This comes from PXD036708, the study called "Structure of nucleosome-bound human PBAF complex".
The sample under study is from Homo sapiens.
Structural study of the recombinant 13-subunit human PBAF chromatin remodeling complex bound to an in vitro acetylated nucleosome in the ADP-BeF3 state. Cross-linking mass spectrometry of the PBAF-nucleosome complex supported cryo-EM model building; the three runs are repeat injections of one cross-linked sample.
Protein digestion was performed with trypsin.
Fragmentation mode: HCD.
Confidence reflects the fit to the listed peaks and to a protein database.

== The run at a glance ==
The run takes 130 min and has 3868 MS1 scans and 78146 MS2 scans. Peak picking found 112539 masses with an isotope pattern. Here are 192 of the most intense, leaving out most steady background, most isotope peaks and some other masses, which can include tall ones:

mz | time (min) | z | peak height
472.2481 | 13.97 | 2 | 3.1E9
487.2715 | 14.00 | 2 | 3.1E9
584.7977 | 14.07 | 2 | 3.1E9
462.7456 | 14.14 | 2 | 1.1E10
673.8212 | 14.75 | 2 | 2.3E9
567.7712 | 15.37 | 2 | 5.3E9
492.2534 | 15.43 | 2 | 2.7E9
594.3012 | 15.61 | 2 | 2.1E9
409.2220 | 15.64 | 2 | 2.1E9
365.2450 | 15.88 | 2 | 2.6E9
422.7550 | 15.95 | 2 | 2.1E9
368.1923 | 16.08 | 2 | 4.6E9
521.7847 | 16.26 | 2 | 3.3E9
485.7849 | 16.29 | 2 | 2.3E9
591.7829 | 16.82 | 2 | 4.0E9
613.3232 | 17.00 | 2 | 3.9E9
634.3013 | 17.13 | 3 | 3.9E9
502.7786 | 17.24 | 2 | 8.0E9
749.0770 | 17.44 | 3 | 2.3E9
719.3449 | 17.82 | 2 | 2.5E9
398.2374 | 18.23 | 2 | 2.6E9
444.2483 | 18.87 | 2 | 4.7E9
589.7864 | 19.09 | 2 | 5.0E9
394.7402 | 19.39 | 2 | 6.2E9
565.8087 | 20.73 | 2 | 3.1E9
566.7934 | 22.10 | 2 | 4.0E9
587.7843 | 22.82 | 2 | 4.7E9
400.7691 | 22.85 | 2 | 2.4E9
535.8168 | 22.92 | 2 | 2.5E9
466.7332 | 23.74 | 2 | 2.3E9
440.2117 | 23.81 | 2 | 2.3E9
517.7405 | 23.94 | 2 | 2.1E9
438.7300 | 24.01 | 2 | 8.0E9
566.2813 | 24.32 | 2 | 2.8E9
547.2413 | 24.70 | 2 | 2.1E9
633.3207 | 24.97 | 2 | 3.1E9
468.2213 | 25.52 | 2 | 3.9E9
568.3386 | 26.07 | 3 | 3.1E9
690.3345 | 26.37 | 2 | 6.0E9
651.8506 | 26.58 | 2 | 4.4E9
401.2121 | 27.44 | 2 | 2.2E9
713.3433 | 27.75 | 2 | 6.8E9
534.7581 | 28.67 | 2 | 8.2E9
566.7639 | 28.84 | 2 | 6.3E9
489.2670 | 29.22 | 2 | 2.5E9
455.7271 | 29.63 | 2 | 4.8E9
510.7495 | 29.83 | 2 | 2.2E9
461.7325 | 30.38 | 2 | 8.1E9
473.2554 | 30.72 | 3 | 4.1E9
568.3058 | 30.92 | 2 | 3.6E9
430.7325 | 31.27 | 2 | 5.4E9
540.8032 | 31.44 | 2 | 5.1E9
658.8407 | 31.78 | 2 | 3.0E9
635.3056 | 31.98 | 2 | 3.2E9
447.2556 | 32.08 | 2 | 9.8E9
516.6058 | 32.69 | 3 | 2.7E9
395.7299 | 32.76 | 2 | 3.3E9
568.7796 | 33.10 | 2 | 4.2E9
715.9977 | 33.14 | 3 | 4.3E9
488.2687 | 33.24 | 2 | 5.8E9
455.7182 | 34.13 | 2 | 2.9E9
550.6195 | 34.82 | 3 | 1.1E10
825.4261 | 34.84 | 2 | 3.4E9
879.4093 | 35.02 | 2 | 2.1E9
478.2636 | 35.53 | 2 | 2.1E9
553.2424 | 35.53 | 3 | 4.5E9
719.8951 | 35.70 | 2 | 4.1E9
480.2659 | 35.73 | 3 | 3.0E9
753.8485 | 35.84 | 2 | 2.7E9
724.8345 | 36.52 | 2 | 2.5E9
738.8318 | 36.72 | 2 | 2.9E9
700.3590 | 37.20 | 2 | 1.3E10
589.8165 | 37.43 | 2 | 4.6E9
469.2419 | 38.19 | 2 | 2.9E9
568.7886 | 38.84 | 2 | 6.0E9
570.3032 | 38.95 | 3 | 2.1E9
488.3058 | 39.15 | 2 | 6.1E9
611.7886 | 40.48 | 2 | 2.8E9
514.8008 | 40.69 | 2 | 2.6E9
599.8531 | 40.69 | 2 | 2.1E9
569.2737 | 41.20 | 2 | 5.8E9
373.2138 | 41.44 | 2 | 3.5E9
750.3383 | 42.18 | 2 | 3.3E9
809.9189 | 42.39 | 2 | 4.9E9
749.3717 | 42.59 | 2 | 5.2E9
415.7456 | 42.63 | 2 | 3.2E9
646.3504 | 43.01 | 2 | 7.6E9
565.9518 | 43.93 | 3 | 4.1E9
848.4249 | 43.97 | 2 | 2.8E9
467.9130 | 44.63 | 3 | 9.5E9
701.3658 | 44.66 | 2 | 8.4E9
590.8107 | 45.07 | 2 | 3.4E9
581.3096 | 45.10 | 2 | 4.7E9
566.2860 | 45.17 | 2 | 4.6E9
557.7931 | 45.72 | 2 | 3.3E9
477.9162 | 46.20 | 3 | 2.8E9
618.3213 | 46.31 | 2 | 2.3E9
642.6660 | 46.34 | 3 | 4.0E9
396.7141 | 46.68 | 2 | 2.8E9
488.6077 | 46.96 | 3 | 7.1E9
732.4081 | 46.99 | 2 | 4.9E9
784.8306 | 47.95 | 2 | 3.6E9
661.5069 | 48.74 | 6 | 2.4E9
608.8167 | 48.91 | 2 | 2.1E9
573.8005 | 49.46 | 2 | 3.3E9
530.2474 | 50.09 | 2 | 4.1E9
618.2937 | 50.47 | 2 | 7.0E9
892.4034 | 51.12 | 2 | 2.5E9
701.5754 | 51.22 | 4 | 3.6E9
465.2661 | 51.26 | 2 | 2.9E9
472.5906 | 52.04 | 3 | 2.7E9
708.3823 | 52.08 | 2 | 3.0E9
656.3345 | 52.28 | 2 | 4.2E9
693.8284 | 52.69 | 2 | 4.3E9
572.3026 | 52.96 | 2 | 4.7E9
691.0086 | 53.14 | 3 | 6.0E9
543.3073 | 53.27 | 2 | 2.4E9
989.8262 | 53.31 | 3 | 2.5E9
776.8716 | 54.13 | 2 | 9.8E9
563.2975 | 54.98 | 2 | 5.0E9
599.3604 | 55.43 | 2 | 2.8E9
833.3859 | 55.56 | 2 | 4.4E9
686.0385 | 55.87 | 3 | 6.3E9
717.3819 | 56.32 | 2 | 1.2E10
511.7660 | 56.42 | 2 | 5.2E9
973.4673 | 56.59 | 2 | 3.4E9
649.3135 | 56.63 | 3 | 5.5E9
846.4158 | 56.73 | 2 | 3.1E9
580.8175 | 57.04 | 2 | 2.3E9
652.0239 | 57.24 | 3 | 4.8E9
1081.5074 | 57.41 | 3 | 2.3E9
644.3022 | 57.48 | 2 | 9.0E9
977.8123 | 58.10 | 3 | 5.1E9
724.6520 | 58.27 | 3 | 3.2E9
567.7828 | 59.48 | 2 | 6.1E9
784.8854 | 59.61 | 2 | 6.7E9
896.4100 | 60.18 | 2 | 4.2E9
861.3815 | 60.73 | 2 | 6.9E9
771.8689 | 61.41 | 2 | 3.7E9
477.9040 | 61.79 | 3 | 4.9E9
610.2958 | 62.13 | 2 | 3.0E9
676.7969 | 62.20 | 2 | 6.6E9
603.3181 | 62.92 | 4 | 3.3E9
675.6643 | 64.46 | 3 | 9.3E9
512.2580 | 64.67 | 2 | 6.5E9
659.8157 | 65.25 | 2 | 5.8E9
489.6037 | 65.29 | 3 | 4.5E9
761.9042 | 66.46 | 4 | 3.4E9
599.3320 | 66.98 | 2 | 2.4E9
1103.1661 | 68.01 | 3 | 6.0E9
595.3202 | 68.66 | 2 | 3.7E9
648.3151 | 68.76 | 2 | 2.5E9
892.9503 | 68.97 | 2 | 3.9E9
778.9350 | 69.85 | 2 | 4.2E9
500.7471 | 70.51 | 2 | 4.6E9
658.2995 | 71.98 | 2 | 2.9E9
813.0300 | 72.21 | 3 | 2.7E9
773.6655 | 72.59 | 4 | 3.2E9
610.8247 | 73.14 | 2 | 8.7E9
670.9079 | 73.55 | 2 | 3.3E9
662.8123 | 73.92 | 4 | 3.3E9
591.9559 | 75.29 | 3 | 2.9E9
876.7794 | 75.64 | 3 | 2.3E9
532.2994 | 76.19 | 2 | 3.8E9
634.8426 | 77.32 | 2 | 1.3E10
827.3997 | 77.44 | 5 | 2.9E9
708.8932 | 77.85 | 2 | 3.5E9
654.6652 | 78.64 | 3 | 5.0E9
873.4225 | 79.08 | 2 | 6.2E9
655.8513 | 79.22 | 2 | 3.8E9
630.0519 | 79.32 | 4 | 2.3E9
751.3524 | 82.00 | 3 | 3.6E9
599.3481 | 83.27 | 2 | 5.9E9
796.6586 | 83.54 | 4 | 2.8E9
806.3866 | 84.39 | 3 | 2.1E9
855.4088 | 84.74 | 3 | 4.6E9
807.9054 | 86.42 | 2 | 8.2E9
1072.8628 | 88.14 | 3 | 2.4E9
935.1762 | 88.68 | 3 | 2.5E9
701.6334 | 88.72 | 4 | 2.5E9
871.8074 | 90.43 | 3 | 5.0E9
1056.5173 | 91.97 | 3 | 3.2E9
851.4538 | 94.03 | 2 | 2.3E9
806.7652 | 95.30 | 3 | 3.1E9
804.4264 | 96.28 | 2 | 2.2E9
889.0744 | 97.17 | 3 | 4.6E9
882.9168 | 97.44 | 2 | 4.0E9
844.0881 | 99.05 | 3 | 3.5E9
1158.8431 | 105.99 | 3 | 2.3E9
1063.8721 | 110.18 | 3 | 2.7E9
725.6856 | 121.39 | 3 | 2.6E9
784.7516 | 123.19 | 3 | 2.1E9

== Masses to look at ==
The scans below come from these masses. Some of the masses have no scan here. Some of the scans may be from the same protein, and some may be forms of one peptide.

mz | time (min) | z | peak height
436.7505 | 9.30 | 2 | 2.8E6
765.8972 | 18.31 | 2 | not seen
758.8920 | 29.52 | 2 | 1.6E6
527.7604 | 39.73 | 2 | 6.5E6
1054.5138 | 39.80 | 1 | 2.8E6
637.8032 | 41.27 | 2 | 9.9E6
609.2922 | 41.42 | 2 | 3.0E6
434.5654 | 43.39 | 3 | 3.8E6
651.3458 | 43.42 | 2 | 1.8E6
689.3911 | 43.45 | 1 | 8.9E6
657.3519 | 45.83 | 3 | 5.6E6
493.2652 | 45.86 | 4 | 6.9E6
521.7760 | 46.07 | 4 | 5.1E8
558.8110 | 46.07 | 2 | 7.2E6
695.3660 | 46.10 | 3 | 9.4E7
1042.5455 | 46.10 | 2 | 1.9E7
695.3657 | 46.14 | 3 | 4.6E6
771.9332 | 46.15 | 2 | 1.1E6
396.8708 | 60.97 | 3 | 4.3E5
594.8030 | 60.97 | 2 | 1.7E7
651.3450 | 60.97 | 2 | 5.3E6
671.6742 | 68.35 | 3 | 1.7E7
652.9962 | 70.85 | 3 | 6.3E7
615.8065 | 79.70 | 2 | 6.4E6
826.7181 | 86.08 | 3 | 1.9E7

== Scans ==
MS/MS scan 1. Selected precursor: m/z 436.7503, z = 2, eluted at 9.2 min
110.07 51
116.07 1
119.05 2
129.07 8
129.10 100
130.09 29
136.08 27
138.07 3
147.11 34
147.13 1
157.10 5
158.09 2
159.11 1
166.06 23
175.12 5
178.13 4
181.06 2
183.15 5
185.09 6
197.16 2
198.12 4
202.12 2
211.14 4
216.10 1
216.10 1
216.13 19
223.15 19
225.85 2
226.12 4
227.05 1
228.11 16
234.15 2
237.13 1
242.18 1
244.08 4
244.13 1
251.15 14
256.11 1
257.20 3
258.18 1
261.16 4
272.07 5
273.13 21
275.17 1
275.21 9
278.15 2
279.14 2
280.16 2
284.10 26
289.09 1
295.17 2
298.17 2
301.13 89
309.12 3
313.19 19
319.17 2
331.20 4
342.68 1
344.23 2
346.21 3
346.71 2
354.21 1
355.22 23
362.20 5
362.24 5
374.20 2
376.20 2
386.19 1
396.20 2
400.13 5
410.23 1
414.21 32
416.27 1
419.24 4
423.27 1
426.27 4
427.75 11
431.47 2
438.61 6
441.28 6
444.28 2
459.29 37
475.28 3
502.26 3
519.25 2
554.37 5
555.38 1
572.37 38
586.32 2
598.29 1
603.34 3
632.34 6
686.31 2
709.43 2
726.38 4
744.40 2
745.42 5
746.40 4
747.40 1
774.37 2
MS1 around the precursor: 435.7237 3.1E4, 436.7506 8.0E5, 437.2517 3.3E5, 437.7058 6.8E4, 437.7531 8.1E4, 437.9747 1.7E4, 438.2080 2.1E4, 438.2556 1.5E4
Hits:
* YHLPSKK | 0.99
Identified fragments: H immonium 110.07, y1-H2O 129.10, y1-NH3 130.09, Y immonium 136.08, y1 147.11, int(PS-CO) 157.10, int(LP-CO) 183.15, int(PS) 185.09, int(SK-H2O) 198.12, int(LP) 211.14, int(SK) 216.13, int(HL-CO) 223.15, int(HL) 251.15, y2-H2O 257.20, y2-NH3 258.18, a2 273.13, y2 275.21, int(LPS-H2O) 280.16, int(PSK-H2O) 295.17, int(LPS) 298.17, b2 301.13, int(PSK) 313.19, y3-H2O 344.23, y6-H2O++ 346.21, y6-NH3++ 346.71, y6++ 355.22, y3 362.24, b3-H2O 396.20, b3 414.21, int(LPSK) 426.27, parent-H2O++ 427.75, y4-H2O 441.28, y4 459.29, y5-H2O 554.37, y5 572.37, b5 598.29, y6 709.43

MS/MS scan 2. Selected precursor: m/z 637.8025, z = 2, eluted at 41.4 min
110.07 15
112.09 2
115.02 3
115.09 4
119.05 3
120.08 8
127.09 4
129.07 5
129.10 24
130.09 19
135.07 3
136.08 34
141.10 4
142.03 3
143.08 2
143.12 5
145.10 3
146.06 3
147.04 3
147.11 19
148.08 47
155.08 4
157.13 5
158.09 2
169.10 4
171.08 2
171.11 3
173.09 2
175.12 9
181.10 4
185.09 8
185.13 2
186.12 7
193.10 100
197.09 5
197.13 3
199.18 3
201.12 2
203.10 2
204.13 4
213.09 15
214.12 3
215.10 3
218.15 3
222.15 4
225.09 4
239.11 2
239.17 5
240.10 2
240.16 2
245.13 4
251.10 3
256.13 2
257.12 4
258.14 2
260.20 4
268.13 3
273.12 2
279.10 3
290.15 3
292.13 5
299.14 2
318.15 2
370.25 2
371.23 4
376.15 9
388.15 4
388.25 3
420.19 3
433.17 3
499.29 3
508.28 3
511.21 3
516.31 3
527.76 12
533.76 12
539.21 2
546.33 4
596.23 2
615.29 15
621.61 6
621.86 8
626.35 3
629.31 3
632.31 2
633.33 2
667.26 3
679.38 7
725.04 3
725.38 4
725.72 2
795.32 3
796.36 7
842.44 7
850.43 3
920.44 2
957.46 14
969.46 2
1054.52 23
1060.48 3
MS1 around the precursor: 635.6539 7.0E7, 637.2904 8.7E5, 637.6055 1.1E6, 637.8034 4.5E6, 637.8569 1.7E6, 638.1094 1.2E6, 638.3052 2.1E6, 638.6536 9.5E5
Hits:
* [+57.0215]-YPDYYQQIK | 0.85
Identified fragments: y1-H2O 129.10, y1-NH3 130.09, Y immonium 136.08, y1 147.11, a1 193.10, y2 260.20, a2 290.15, b2 318.15, y3-NH3 371.23, int(PDY) 376.15, y3 388.25, int(YQQ) 420.19, b3 433.17, y4-NH3 499.29, y4 516.31, y8++ 527.76, int(PDYY) 539.21, b4 596.23, y5 679.38, y6 842.44, y7 957.46, y8 1054.52

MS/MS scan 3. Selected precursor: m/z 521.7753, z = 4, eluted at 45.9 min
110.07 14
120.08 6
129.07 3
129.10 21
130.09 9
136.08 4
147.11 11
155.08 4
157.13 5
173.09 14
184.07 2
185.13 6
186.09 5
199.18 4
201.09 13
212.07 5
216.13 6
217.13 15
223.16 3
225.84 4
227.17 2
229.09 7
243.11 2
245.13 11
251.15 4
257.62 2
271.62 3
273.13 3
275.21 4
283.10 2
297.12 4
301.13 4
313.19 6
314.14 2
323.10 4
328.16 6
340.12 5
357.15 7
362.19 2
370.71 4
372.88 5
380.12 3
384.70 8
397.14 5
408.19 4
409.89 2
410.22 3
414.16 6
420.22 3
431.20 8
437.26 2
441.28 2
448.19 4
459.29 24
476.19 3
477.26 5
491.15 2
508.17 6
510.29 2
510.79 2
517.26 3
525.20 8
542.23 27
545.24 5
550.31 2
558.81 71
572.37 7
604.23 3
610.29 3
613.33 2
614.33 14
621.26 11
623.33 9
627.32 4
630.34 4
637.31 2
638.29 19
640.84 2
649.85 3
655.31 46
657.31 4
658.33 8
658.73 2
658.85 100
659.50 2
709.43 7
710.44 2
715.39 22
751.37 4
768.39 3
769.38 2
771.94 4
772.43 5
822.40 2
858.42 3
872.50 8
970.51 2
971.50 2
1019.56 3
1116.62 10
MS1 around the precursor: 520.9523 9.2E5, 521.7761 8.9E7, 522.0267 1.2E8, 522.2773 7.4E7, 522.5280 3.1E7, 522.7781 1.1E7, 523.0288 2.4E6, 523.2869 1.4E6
Compared with scan 1, the neutral mass is about 1211.59 Da heavier. Shared peaks include scan 1's y1, y2, y4, y5 and y6.
Hits:
* NNQGQLIAEPFYHLPSKK | 0.99
Identified fragments: H immonium 110.07, F immonium 120.08, y1-H2O 129.10, y1-NH3 130.09, Y immonium 136.08, y1 147.11, int(IA-CO) 157.13, int(AE-CO) 173.09, int(IA) 185.13, int(QG) 186.09, int(LI-CO) 199.18, int(AE) 201.09, b2-NH3 212.07, int(SK) 216.13, int(PF-CO) 217.13, int(HL-CO) 223.16, int(LI) 227.17, b2 229.09, int(NQ) 243.11, int(PF) 245.13, int(HL) 251.15, int(YH-CO) 273.13, y2 275.21, int(YH) 301.13, int(PSK) 313.19, int(QGQ) 314.14, b3-NH3 340.12, b3 357.15, y9+++ 372.88, b4-NH3 397.14, int(PFY) 408.19, y4-H2O 441.28, int(FYH) 448.19, y4 459.29, y12+++ 477.26, b5-NH3 525.20, b5 542.23, y9++ 558.81, y5 572.37, y10-H2O++ 614.33, y10++ 623.33, a6 627.32, b6-H2O 637.31, b6-NH3 638.29, y11-H2O++ 649.85, b6 655.31, int(PFYHL) 658.33, y11++ 658.85, y6 709.43, y12++ 715.39, b7-NH3 751.37, b7 768.39, y13++ 771.94, y13++ iso1 772.43, b8-NH3 822.40, y7 872.50, y8 1019.56, y9 1116.62

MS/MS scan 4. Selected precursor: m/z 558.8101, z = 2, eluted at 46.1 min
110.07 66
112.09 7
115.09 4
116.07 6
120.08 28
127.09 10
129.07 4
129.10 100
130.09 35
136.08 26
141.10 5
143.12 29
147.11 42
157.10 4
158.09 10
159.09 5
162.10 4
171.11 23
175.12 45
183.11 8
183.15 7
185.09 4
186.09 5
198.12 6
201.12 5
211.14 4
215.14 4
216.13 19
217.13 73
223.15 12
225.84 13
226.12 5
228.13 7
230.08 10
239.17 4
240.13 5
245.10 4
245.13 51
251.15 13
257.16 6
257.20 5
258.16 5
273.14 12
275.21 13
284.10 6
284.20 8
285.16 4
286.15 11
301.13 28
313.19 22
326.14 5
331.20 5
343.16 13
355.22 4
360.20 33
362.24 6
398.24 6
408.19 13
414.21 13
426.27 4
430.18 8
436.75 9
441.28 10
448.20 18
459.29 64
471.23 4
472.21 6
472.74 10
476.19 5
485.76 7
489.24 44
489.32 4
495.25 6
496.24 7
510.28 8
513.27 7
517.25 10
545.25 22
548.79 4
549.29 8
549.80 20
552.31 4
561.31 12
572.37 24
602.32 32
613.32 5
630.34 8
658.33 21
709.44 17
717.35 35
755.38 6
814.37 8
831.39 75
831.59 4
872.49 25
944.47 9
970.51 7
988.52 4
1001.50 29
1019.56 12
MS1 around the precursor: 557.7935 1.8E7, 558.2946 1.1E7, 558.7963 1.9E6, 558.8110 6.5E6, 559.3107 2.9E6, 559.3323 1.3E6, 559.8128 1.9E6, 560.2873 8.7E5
Against scan 1, the neutral mass is about 244.12 Da heavier. The peaks in common include that scan's y1, y2, y3, y4, y5, y6 and y6++. Moved by the same mass: that scan's b2 to 545.25 (b4 here), b3 to 658.33 (b5 here).
Hits:
* PFYHLPSKK | 0.99
Identified fragments: H immonium 110.07, F immonium 120.08, y1-H2O 129.10, y1-NH3 130.09, Y immonium 136.08, y1 147.11, a2 217.13, b2 245.13, y2-H2O 257.20, y2 275.21, int(PSK) 313.19, y6++ 355.22, y3 362.24, b3 408.19, int(YHL) 414.21, y7++ 436.75, y4-H2O 441.28, int(FYH) 448.20, y4 459.29, b8++ 485.76, y8++ 510.28, a4 517.25, b4 545.25, parent-H2O++ 549.80, y5 572.37, a5 630.34, b5 658.33, y6 709.44, b6 755.38, y7 872.49, b8 970.51, y8 1019.56

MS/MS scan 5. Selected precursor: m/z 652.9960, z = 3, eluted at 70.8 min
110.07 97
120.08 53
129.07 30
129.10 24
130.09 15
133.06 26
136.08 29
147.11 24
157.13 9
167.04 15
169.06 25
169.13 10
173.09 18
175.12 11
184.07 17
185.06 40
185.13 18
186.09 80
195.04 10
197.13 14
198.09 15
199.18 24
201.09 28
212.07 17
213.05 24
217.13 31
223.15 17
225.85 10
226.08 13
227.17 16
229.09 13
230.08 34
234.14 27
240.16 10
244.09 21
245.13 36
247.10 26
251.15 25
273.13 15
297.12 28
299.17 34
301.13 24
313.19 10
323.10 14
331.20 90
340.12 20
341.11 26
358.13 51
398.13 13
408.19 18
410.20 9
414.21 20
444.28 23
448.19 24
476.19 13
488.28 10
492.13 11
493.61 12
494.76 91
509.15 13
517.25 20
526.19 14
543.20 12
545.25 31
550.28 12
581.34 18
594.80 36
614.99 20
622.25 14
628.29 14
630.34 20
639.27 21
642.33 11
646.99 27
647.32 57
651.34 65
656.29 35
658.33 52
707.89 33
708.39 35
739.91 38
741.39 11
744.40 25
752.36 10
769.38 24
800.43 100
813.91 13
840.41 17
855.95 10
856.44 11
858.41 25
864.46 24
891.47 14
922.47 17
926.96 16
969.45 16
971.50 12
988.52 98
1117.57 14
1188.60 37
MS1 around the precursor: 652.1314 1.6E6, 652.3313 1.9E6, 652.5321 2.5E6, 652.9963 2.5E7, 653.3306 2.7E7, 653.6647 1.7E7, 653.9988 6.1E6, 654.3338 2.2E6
Hits:
* N[+0.9840]NQGQLIAEPFYHLPSK | 0.55
* NN[+0.9840]QGQLIAEPFYHLPSK | 0.45
The peaks do not settle the modification site.
Identified fragments for the first candidate: H immonium 110.07, F immonium 120.08, y1-H2O 129.10, y1-NH3 130.09, Y immonium 136.08, y1 147.11, int(IA-CO) 157.13, int(AE-CO) 173.09, int(IA) 185.13, int(QG) 186.09, int(LI-CO) 199.18, int(AE) 201.09, b2-H2O 212.07, b2-NH3 213.05, int(PF-CO) 217.13, int(HL-CO) 223.15, int(LI) 227.17, b2 230.08, y2 234.14, int(PF) 245.13, int(HL) 251.15, int(YH-CO) 273.13, int(GQL) 299.17, int(YH) 301.13, y3-H2O 313.19, y3 331.20, b3-H2O 340.12, b3-NH3 341.11, b3 358.13, b4-NH3 398.13, int(PFY) 408.19, int(YHL) 414.21, y4 444.28, int(FYH) 448.19, y8++ 494.76, b5-NH3 526.19, int(PFYH) 545.25, y9-H2O++ 550.28, y5 581.34, y10++ 594.80, b6-NH3 639.27, parent-H2O+++ 646.99, parent-NH3+++ 647.32, y11++ 651.34, b6 656.29, int(PFYHL) 658.33, y12++ 707.89, y12++ iso1 708.39, a7 741.39, y6 744.40, b7-NH3 752.36, b7 769.38, y14++ 800.43, b8 840.41, y15++ 864.46, y7 891.47, b9 969.45, y8-NH3 971.50, y8 988.52, y10 1188.60

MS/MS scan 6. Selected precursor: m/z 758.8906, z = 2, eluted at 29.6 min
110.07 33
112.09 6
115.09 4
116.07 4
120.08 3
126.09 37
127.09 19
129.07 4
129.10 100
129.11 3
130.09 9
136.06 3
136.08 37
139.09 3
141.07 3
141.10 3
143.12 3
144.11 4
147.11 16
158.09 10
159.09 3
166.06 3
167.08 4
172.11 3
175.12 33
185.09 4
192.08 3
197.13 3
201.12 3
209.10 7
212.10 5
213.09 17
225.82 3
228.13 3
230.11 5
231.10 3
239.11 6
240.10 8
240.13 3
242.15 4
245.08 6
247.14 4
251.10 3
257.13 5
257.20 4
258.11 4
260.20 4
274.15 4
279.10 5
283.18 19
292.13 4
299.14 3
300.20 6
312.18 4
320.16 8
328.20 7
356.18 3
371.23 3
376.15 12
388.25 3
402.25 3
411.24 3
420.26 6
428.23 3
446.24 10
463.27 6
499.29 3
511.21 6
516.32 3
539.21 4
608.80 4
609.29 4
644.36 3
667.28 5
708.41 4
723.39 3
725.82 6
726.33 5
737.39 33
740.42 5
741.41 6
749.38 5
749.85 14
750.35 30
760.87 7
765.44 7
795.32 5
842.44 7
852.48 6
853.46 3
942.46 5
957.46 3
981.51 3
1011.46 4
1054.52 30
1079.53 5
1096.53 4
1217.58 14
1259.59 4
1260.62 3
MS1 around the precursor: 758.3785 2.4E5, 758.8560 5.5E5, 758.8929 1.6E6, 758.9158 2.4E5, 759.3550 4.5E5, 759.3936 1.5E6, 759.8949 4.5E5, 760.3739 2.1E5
Relative to scan 2, this peptide measures about 242.18 Da heavier. Shared peaks include that scan's y1, y2, y3, y4, y6, y7 and y8.
Hits:
* K[+43.0058]KYPDYYQQIK | 0.70
* KK[+43.0058]YPDYYQQIK | 0.15
The peaks do not settle the modification site.
Identified fragments for the first candidate: y1-H2O 129.10, y1-NH3 130.09, Y immonium 136.08, a1 144.11, y1 147.11, y2 260.20, b2-NH3 283.18, b2 300.20, y3-NH3 371.23, int(YPD) 376.15, y3 388.25, b3-NH3 446.24, b3 463.27, y4-NH3 499.29, y4 516.32, int(YPDY) 539.21, y9++ 609.29, y6 842.44, y7 957.46, y8 1054.52, y9 1217.58

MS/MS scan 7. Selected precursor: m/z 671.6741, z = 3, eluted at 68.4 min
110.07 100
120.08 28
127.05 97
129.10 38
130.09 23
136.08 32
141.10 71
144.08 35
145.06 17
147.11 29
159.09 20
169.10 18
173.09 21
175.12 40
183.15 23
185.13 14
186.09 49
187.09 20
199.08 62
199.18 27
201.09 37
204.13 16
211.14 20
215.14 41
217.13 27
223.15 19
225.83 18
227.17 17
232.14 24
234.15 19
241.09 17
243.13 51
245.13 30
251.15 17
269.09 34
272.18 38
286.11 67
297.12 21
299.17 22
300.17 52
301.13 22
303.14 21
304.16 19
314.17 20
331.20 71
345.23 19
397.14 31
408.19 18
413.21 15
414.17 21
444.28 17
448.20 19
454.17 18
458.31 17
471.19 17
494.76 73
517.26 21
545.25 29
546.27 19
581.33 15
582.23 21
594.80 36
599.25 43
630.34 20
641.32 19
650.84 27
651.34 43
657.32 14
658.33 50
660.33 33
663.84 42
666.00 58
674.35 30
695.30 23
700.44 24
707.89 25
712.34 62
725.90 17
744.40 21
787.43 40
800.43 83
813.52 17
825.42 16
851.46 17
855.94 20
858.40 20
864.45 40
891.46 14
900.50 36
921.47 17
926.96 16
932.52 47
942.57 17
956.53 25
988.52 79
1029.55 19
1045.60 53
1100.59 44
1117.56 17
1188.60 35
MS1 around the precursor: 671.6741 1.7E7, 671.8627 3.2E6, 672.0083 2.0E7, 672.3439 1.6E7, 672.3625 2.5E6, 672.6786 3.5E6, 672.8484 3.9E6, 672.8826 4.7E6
Hits:
* [+57.0215]-NNQGQLIAEPFYHLPSK | 0.35
Identified fragments: H immonium 110.07, F immonium 120.08, y1-H2O 129.10, y1-NH3 130.09, Y immonium 136.08, a1 144.08, y1 147.11, int(AE-CO) 173.09, int(LP-CO) 183.15, int(IA) 185.13, int(QG) 186.09, int(LI-CO) 199.18, int(AE) 201.09, int(LP) 211.14, int(PF-CO) 217.13, int(HL-CO) 223.15, int(LI) 227.17, y2 234.15, int(PF) 245.13, int(HL) 251.15, b2-NH3 269.09, b2 286.11, int(GQL) 299.17, int(YH) 301.13, y3-NH3 314.17, y3 331.20, b3-NH3 397.14, int(PFY) 408.19, b3 414.17, y4 444.28, int(FYH) 448.20, b4-NH3 454.17, b4 471.19, y8++ 494.76, int(PFYH) 545.25, y5 581.33, b5-NH3 582.23, y10++ 594.80, b5 599.25, y11++ 651.34, int(PFYHL) 658.33, parent-NH3+++ 666.00, b6-NH3 695.30, y12++ 707.89, b6 712.34, y6 744.40, y14++ 800.43, b7 825.42, y15-NH3++ 855.94, y15++ 864.45, y7 891.46, y16++ 921.47, y8 988.52, y9 1117.56, y10 1188.60

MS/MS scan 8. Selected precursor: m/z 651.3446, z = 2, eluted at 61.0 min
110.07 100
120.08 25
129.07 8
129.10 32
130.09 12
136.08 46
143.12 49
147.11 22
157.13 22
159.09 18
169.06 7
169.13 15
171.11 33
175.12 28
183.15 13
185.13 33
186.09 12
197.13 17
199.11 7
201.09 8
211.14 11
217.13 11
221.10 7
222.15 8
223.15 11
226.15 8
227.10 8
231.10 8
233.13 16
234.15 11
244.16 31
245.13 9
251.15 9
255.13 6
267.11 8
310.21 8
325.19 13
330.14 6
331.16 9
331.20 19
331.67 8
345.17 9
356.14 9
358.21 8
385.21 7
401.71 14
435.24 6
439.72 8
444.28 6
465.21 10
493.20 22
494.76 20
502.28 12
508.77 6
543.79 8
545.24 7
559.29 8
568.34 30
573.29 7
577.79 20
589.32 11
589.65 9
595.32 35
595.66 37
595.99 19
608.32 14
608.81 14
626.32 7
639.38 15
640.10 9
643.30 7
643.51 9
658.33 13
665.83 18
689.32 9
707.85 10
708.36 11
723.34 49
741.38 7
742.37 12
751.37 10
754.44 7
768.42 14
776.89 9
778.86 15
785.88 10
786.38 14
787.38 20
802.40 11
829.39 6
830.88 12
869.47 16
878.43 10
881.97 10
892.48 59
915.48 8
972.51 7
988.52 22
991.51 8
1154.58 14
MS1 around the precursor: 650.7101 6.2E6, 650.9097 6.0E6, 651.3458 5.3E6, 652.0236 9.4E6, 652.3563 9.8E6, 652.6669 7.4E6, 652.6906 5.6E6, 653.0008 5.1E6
Hits:
* IAEPFYHLPSK | 0.80
Identified fragments: H immonium 110.07, F immonium 120.08, y1-H2O 129.10, y1-NH3 130.09, Y immonium 136.08, y1 147.11, a2 157.13, b2 185.13, y2 234.15, y3 331.20, y4 444.28, y8++ 494.76, y9++ 559.29, int(PFYHL) 658.33, y8 988.52

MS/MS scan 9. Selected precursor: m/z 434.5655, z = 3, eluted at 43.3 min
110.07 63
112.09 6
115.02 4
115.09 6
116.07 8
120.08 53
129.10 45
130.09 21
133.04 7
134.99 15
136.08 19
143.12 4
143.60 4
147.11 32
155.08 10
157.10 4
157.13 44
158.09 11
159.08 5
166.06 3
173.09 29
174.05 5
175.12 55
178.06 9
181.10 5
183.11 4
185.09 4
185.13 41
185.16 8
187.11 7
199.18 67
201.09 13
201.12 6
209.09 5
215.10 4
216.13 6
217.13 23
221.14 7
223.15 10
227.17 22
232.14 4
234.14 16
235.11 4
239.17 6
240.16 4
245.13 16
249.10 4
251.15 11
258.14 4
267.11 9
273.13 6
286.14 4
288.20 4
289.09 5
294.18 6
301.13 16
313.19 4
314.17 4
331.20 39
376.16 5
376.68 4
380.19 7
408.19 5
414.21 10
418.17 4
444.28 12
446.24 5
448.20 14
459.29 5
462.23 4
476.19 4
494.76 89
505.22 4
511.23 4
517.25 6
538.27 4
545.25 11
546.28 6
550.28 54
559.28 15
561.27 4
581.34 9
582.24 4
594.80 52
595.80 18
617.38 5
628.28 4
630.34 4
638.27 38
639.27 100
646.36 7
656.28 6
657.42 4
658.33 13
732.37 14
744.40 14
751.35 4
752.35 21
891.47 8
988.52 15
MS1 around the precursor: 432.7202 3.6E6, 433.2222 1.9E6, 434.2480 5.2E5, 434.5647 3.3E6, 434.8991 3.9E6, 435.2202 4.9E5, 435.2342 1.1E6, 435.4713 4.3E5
Hits:
* IAEPFYHLPSK | 0.99
Identified fragments: H immonium 110.07, F immonium 120.08, y1-H2O 129.10, y1-NH3 130.09, Y immonium 136.08, y1 147.11, y3-H2O++ 157.10, a2 157.13, int(AE-CO) 173.09, int(PS) 185.09, b2 185.13, int(AE) 201.09, y2-H2O 216.13, int(PF-CO) 217.13, int(HL-CO) 223.15, y2 234.14, int(PF) 245.13, int(HL) 251.15, int(YH-CO) 273.13, int(YH) 301.13, y3-H2O 313.19, b3 314.17, y3 331.20, int(PFY) 408.19, int(YHL) 414.21, y4 444.28, y7++ 446.24, int(FYH) 448.20, y8++ 494.76, int(PFYH) 545.25, y9-H2O++ 550.28, y9++ 559.28, y5 581.34, y10++ 594.80, int(PFYHL) 658.33, y6 744.40, y7 891.47, y8 988.52

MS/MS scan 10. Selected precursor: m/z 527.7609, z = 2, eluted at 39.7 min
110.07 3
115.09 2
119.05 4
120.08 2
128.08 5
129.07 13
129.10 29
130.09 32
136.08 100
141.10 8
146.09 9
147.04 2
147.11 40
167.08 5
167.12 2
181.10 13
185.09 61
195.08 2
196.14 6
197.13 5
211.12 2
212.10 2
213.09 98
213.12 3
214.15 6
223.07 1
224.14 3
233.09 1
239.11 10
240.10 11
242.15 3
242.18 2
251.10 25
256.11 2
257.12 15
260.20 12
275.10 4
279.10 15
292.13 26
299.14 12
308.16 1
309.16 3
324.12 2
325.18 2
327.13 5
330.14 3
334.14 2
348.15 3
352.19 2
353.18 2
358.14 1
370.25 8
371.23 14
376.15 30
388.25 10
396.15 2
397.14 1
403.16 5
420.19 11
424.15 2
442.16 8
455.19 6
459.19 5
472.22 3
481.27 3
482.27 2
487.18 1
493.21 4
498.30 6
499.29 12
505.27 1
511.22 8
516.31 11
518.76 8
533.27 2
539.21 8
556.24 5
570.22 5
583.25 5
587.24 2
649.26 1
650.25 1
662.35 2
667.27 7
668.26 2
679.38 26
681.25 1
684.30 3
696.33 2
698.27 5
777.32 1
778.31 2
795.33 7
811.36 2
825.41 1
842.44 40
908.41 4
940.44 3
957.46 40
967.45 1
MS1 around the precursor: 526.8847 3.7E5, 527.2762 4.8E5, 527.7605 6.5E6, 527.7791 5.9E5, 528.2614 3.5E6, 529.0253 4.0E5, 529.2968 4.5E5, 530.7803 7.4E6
Compared with scan 2, the neutral mass is about 220.08 Da lighter. The peaks in common include that scan's y1, y2, y3, y4, y5, y6 and y7. Shifted by that mass: scan 2's b3 to 213.09 (b2 here), b4 to 376.15 (b3 here).
Hits:
* PDYYQQIK | 0.99
Identified fragments: y1-H2O 129.10, y1-NH3 130.09, Y immonium 136.08, y1 147.11, a2 185.09, b2-H2O 195.08, b2 213.09, int(QI-CO) 214.15, int(QI) 242.15, y2-H2O 242.18, int(DY-CO) 251.10, int(QQ) 257.12, y2 260.20, int(DY) 279.10, int(YQ) 292.13, int(YY-CO) 299.14, int(YY) 327.13, a3 348.15, b3-H2O 358.14, y3-NH3 371.23, b3 376.15, y3 388.25, int(YQQ) 420.19, int(DYY) 442.16, int(YYQ) 455.19, y4-H2O 498.30, y4-NH3 499.29, a4 511.22, y4 516.31, parent-H2O++ 518.76, int(YQQI) 533.27, b4 539.21, int(DYYQ) 570.22, int(YYQQ) 583.25, b5-H2O 649.26, b5-NH3 650.25, y5-NH3 662.35, b5 667.27, y5 679.38, b6-H2O 777.32, b6-NH3 778.31, b6 795.33, y6-NH3 825.41, y6 842.44, b7 908.41, y7-NH3 940.44, y7 957.46

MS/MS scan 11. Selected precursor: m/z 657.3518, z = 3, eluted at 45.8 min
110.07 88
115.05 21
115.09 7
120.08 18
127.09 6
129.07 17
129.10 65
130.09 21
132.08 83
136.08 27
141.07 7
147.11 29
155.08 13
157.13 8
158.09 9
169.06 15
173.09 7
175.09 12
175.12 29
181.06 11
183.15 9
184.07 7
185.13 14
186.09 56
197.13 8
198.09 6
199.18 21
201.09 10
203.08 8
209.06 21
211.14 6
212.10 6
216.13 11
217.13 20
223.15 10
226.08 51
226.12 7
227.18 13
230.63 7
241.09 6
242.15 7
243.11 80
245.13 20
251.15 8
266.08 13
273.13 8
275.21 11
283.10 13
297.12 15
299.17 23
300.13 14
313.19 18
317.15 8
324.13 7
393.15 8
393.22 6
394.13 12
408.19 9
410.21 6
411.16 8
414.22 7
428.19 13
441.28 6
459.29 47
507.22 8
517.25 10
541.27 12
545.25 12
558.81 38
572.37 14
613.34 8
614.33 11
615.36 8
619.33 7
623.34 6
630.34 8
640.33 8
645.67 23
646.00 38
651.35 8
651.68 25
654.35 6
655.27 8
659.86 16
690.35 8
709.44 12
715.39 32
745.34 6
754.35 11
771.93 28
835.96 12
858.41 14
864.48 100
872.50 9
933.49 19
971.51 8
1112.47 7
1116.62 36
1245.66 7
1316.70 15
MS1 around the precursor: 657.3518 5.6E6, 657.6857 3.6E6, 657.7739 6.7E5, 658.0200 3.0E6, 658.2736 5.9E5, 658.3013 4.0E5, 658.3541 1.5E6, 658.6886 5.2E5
Compared with scan 3, the neutral mass is about 114.04 Da lighter. Shared peaks include scan 3's y5, y6, y7, y9, y9++, y10++, y12++ and y13++. Moved by the same mass: scan 3's b3 to 243.11 (b2 here), b5 to 428.19 (b4 here), b6 to 541.27 (b5 here), b7 to 654.35 (b6 here).
Hits:
* NQGQLIAEPFYHLPSKK | 0.99
Identified fragments: H immonium 110.07, F immonium 120.08, y1-H2O 129.10, y1-NH3 130.09, Y immonium 136.08, y1 147.11, int(IA-CO) 157.13, int(QG-CO) 158.09, int(AE-CO) 173.09, int(LP-CO) 183.15, int(IA) 185.13, int(QG) 186.09, int(LI-CO) 199.18, int(AE) 201.09, int(LP) 211.14, int(SK) 216.13, int(PF-CO) 217.13, int(HL-CO) 223.15, b2-NH3 226.08, int(LI) 227.18, int(QL) 242.15, b2 243.11, int(PF) 245.13, int(HL) 251.15, y2 275.21, b3-NH3 283.10, int(GQL) 299.17, b3 300.13, int(PSK) 313.19, int(PFY) 408.19, b4-NH3 411.16, int(YHL) 414.22, b4 428.19, y4-H2O 441.28, y4 459.29, b5 541.27, int(PFYH) 545.25, y9++ 558.81, y5 572.37, y10-H2O++ 614.33, y16+++ 619.33, y10++ 623.34, parent-H2O+++ 651.35, parent-NH3+++ 651.68, b6 654.35, y6 709.44, y12++ 715.39, y13++ 771.93, y14++ 835.96, y15++ 864.48, y7 872.50, y9 1116.62, y10 1245.66, y11 1316.70

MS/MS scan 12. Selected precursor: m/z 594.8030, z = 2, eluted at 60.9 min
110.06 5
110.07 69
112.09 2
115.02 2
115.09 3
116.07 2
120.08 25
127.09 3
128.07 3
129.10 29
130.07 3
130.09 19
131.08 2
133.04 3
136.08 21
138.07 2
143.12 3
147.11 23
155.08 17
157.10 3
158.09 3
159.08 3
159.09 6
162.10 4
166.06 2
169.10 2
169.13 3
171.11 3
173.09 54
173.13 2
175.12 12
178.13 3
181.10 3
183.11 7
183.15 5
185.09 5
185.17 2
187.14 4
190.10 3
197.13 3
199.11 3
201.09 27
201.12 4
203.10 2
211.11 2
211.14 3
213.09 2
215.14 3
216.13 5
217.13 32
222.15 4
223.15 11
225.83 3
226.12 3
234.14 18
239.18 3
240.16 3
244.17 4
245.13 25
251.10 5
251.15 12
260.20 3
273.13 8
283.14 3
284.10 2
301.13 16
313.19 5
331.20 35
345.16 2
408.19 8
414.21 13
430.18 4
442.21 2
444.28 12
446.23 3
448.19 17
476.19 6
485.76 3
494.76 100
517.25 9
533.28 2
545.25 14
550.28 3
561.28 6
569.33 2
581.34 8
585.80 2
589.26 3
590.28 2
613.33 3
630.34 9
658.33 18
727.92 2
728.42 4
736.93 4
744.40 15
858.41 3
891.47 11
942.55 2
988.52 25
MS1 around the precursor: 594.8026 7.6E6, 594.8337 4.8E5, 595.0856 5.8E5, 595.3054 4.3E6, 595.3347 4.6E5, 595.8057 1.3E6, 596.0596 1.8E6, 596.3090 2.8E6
Against scan 9, this peptide measures about 113.08 Da lighter. Recurring here: that scan's y2, y3, y4, y5, y6, y7, y8 and y8++. Shifted by that mass: that scan's b3 to 201.09 (b2 here).
Hits:
* AEPFYHLPSK | 0.99
Identified fragments: H immonium 110.07, F immonium 120.08, y1-H2O 129.10, y1-NH3 130.09, Y immonium 136.08, y1 147.11, int(PS-CO) 157.10, a2 173.09, int(LP-CO) 183.15, int(PS) 185.09, b2 201.09, int(LP) 211.14, y2-H2O 216.13, int(PF-CO) 217.13, int(HL-CO) 223.15, y2 234.14, int(PF) 245.13, int(HL) 251.15, int(YH-CO) 273.13, int(YH) 301.13, y3-H2O 313.19, y3 331.20, int(PFY) 408.19, int(YHL) 414.21, y4 444.28, int(FYH) 448.19, y8-H2O++ 485.76, y8++ 494.76, int(PFYH) 545.25, y9-H2O++ 550.28, int(FYHL) 561.28, y5 581.34, parent-H2O++ 585.80, int(PFYHL) 658.33, y6 744.40, b7 858.41, y7 891.47, y8 988.52

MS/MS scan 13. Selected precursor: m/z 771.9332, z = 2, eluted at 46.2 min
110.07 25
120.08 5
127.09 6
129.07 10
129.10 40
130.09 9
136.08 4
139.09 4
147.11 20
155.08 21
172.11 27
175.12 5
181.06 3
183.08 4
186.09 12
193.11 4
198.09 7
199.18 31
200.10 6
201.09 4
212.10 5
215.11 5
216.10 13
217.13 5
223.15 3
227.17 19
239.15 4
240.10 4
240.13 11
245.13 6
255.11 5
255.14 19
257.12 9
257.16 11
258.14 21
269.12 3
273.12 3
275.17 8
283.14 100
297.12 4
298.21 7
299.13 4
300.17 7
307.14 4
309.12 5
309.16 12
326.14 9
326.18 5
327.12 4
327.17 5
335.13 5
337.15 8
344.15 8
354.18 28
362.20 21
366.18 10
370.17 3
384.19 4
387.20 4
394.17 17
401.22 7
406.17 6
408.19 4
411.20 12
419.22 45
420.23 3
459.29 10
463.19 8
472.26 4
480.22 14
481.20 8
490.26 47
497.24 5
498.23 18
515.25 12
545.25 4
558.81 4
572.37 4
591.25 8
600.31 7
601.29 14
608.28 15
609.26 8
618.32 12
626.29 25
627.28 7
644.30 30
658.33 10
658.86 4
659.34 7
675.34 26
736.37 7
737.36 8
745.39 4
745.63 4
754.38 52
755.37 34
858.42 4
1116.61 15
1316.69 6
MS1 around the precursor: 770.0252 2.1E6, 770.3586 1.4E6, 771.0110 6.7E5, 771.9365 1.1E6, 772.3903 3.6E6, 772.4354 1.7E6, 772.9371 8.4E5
Relative to scan 4, this peptide measures about 426.25 Da heavier. The peaks in common include scan 4's y1, y4 and y5.
Hits:
* LIAEPFYHLPSKK | 0.70
Identified fragments: H immonium 110.07, F immonium 120.08, y1-H2O 129.10, y1-NH3 130.09, Y immonium 136.08, y1 147.11, a2 199.18, b2 227.17, b3 298.21, y4 459.29, y9++ 558.81, y5 572.37, y11++ 658.86, y9 1116.61, y11 1316.69

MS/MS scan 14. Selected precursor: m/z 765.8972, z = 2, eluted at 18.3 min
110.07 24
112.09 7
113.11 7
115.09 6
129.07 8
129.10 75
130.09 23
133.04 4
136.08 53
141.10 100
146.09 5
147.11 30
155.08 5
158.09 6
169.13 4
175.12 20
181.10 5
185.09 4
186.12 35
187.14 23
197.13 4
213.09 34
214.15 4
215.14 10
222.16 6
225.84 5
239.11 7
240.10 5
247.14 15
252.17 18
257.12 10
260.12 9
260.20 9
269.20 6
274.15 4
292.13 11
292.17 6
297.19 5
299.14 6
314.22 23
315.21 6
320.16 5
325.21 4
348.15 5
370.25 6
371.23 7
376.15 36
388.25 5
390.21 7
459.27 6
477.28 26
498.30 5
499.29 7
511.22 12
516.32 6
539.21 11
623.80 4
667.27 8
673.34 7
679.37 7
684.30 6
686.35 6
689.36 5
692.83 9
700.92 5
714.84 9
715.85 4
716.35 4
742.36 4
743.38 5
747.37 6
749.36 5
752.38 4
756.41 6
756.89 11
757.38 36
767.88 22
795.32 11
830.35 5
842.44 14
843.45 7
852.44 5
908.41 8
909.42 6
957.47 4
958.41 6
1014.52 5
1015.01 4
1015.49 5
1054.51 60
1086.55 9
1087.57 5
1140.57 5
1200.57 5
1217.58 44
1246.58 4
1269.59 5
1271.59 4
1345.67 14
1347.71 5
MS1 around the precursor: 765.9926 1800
Hits:
* [+57.0215]-KKYPDYYQQIK | 0.50
* K[+57.0215]KYPDYYQQIK | 0.40
The peaks do not settle the modification site.
Identified fragments for the first candidate: y1-H2O 129.10, y1-NH3 130.09, Y immonium 136.08, y1 147.11, b1 186.12, y2 260.20, b2-NH3 297.19, b2 314.22, y3-NH3 371.23, int(YPD) 376.15, y3 388.25, b3-H2O 459.27, b3 477.28, y4-NH3 499.29, y4 516.32, int(YPDY) 539.21, int(PDYYQ) 667.27, y10++ 673.34, y5 679.37, b5 689.36, parent-H2O++ 756.89, parent-NH3++ 757.38, int(PDYYQQ) 795.32, y6 842.44, y7 957.47, b7 1015.49, y8 1054.51, y9-NH3 1200.57, y9 1217.58, b9 1271.59, y10 1345.67

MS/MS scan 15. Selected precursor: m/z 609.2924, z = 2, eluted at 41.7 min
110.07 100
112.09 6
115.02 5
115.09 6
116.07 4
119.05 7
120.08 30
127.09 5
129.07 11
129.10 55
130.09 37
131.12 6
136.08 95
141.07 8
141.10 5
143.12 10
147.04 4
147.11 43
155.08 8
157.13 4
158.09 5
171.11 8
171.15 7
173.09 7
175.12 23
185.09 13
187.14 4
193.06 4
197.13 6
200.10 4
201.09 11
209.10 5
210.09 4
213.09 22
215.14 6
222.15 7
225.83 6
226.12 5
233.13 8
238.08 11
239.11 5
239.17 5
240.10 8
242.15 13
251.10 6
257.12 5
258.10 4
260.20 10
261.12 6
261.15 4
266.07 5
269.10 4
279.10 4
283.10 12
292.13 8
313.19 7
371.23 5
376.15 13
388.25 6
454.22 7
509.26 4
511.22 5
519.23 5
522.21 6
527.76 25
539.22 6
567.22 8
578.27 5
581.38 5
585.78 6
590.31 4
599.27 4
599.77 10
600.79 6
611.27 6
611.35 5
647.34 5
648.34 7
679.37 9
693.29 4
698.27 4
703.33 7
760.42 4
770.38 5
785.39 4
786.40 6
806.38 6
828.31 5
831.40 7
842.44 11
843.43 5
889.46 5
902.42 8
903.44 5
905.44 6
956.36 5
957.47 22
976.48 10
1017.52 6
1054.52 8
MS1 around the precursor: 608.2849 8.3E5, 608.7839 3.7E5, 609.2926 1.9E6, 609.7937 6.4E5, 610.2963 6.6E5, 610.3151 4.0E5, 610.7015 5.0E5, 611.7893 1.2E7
Relative to scan 2, the neutral mass is about 57.02 Da lighter. Recurring here: scan 2's y1, y2, y3, y5, y6, y7, y8 and y8++. Shifted by that mass: scan 2's b2 to 261.12, b3 to 376.15, b4 to 539.22.
Hits:
* YPDYYQQIK | 0.99
Identified fragments: y1-H2O 129.10, y1-NH3 130.09, Y immonium 136.08, y1 147.11, a2 233.13, y2 260.20, b2 261.12, b3 376.15, y3 388.25, a4 511.22, y8++ 527.76, b4 539.22, y5 679.37, y6 842.44, y7 957.47, y8 1054.52

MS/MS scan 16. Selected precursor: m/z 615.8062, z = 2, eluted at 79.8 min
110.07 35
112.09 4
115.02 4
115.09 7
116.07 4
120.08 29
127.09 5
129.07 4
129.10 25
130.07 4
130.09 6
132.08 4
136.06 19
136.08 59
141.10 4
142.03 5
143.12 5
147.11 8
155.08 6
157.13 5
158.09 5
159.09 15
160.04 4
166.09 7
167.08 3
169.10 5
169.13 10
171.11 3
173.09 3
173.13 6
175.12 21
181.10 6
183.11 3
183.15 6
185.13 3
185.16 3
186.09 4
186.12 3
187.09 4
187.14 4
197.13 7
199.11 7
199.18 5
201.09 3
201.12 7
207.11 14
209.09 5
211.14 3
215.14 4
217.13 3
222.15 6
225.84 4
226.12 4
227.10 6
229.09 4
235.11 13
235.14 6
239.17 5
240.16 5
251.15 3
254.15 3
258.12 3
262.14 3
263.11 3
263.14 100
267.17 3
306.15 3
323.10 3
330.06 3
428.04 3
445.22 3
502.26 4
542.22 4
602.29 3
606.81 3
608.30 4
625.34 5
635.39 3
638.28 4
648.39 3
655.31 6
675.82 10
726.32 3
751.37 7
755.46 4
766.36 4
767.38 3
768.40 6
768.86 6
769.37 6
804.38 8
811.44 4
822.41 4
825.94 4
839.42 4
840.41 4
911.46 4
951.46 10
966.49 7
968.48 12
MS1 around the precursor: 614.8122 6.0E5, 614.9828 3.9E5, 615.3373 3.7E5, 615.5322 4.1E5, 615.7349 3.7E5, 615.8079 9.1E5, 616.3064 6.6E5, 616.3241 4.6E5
Against scan 3, this peptide measures about 853.47 Da lighter. Recurring here: scan 3's b2, b5, b6 and b7. Shifted by that mass: that scan's y8 to 166.09 (y1 here).
Hits:
* NNQGQLIAEPF | 0.99
Identified fragments: F immonium 120.08, y1 166.09, b2 229.09, y2 263.14, y4-H2O 445.22, b5 542.22, parent-H2O++ 606.81, b6-NH3 638.28, b6 655.31, b7-NH3 751.37, b7 768.40, a8 811.44, b8-NH3 822.41, b8 839.42, b9-NH3 951.46, b9 968.48

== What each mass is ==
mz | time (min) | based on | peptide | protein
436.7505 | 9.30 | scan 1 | YHLPSKK | PBRM1
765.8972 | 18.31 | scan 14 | [+57.0215]-KKYPDYYQQIK (site uncertain) | PBRM1
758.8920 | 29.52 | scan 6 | K[+43.0058]KYPDYYQQIK (site uncertain) | PBRM1
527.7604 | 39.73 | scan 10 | PDYYQQIK | PBRM1
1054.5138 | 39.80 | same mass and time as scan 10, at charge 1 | PDYYQQIK | PBRM1
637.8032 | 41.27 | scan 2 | [+57.0215]-YPDYYQQIK | PBRM1
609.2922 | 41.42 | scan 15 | YPDYYQQIK | PBRM1
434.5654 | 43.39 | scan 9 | IAEPFYHLPSK | PBRM1
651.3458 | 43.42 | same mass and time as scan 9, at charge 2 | IAEPFYHLPSK | PBRM1
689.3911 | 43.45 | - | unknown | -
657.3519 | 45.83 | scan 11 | NQGQLIAEPFYHLPSKK | PBRM1
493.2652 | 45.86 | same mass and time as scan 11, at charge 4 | NQGQLIAEPFYHLPSKK | PBRM1
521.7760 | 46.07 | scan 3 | NNQGQLIAEPFYHLPSKK | PBRM1
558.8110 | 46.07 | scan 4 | PFYHLPSKK | PBRM1
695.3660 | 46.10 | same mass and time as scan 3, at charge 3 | NNQGQLIAEPFYHLPSKK | PBRM1
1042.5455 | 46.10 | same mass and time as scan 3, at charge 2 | NNQGQLIAEPFYHLPSKK | PBRM1
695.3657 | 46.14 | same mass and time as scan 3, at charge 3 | NNQGQLIAEPFYHLPSKK | PBRM1
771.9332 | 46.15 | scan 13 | LIAEPFYHLPSKK (uncertain) | PBRM1, if the peptide is right
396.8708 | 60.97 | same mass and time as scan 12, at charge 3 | AEPFYHLPSK | PBRM1
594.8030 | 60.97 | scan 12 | AEPFYHLPSK | PBRM1
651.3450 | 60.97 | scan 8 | IAEPFYHLPSK (uncertain) | PBRM1, if the peptide is right
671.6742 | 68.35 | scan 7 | [+57.0215]-NNQGQLIAEPFYHLPSK (only a guess) | PBRM1, if the peptide is right
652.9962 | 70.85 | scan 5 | N[+0.9840]NQGQLIAEPFYHLPSK (site uncertain) | PBRM1
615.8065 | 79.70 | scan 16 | NNQGQLIAEPF | PBRM1
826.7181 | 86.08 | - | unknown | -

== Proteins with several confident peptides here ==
- Scans 1, 2, 3, 4, 5, 6, 9, 10, 11, 12, 14, 15 and 16: 11 peptides of Protein polybromo-1 (PBRM1, Q86U86). These scans cover residues 398-425 of its 1689 residues. Scans 7, 8 and 13 may belong here too.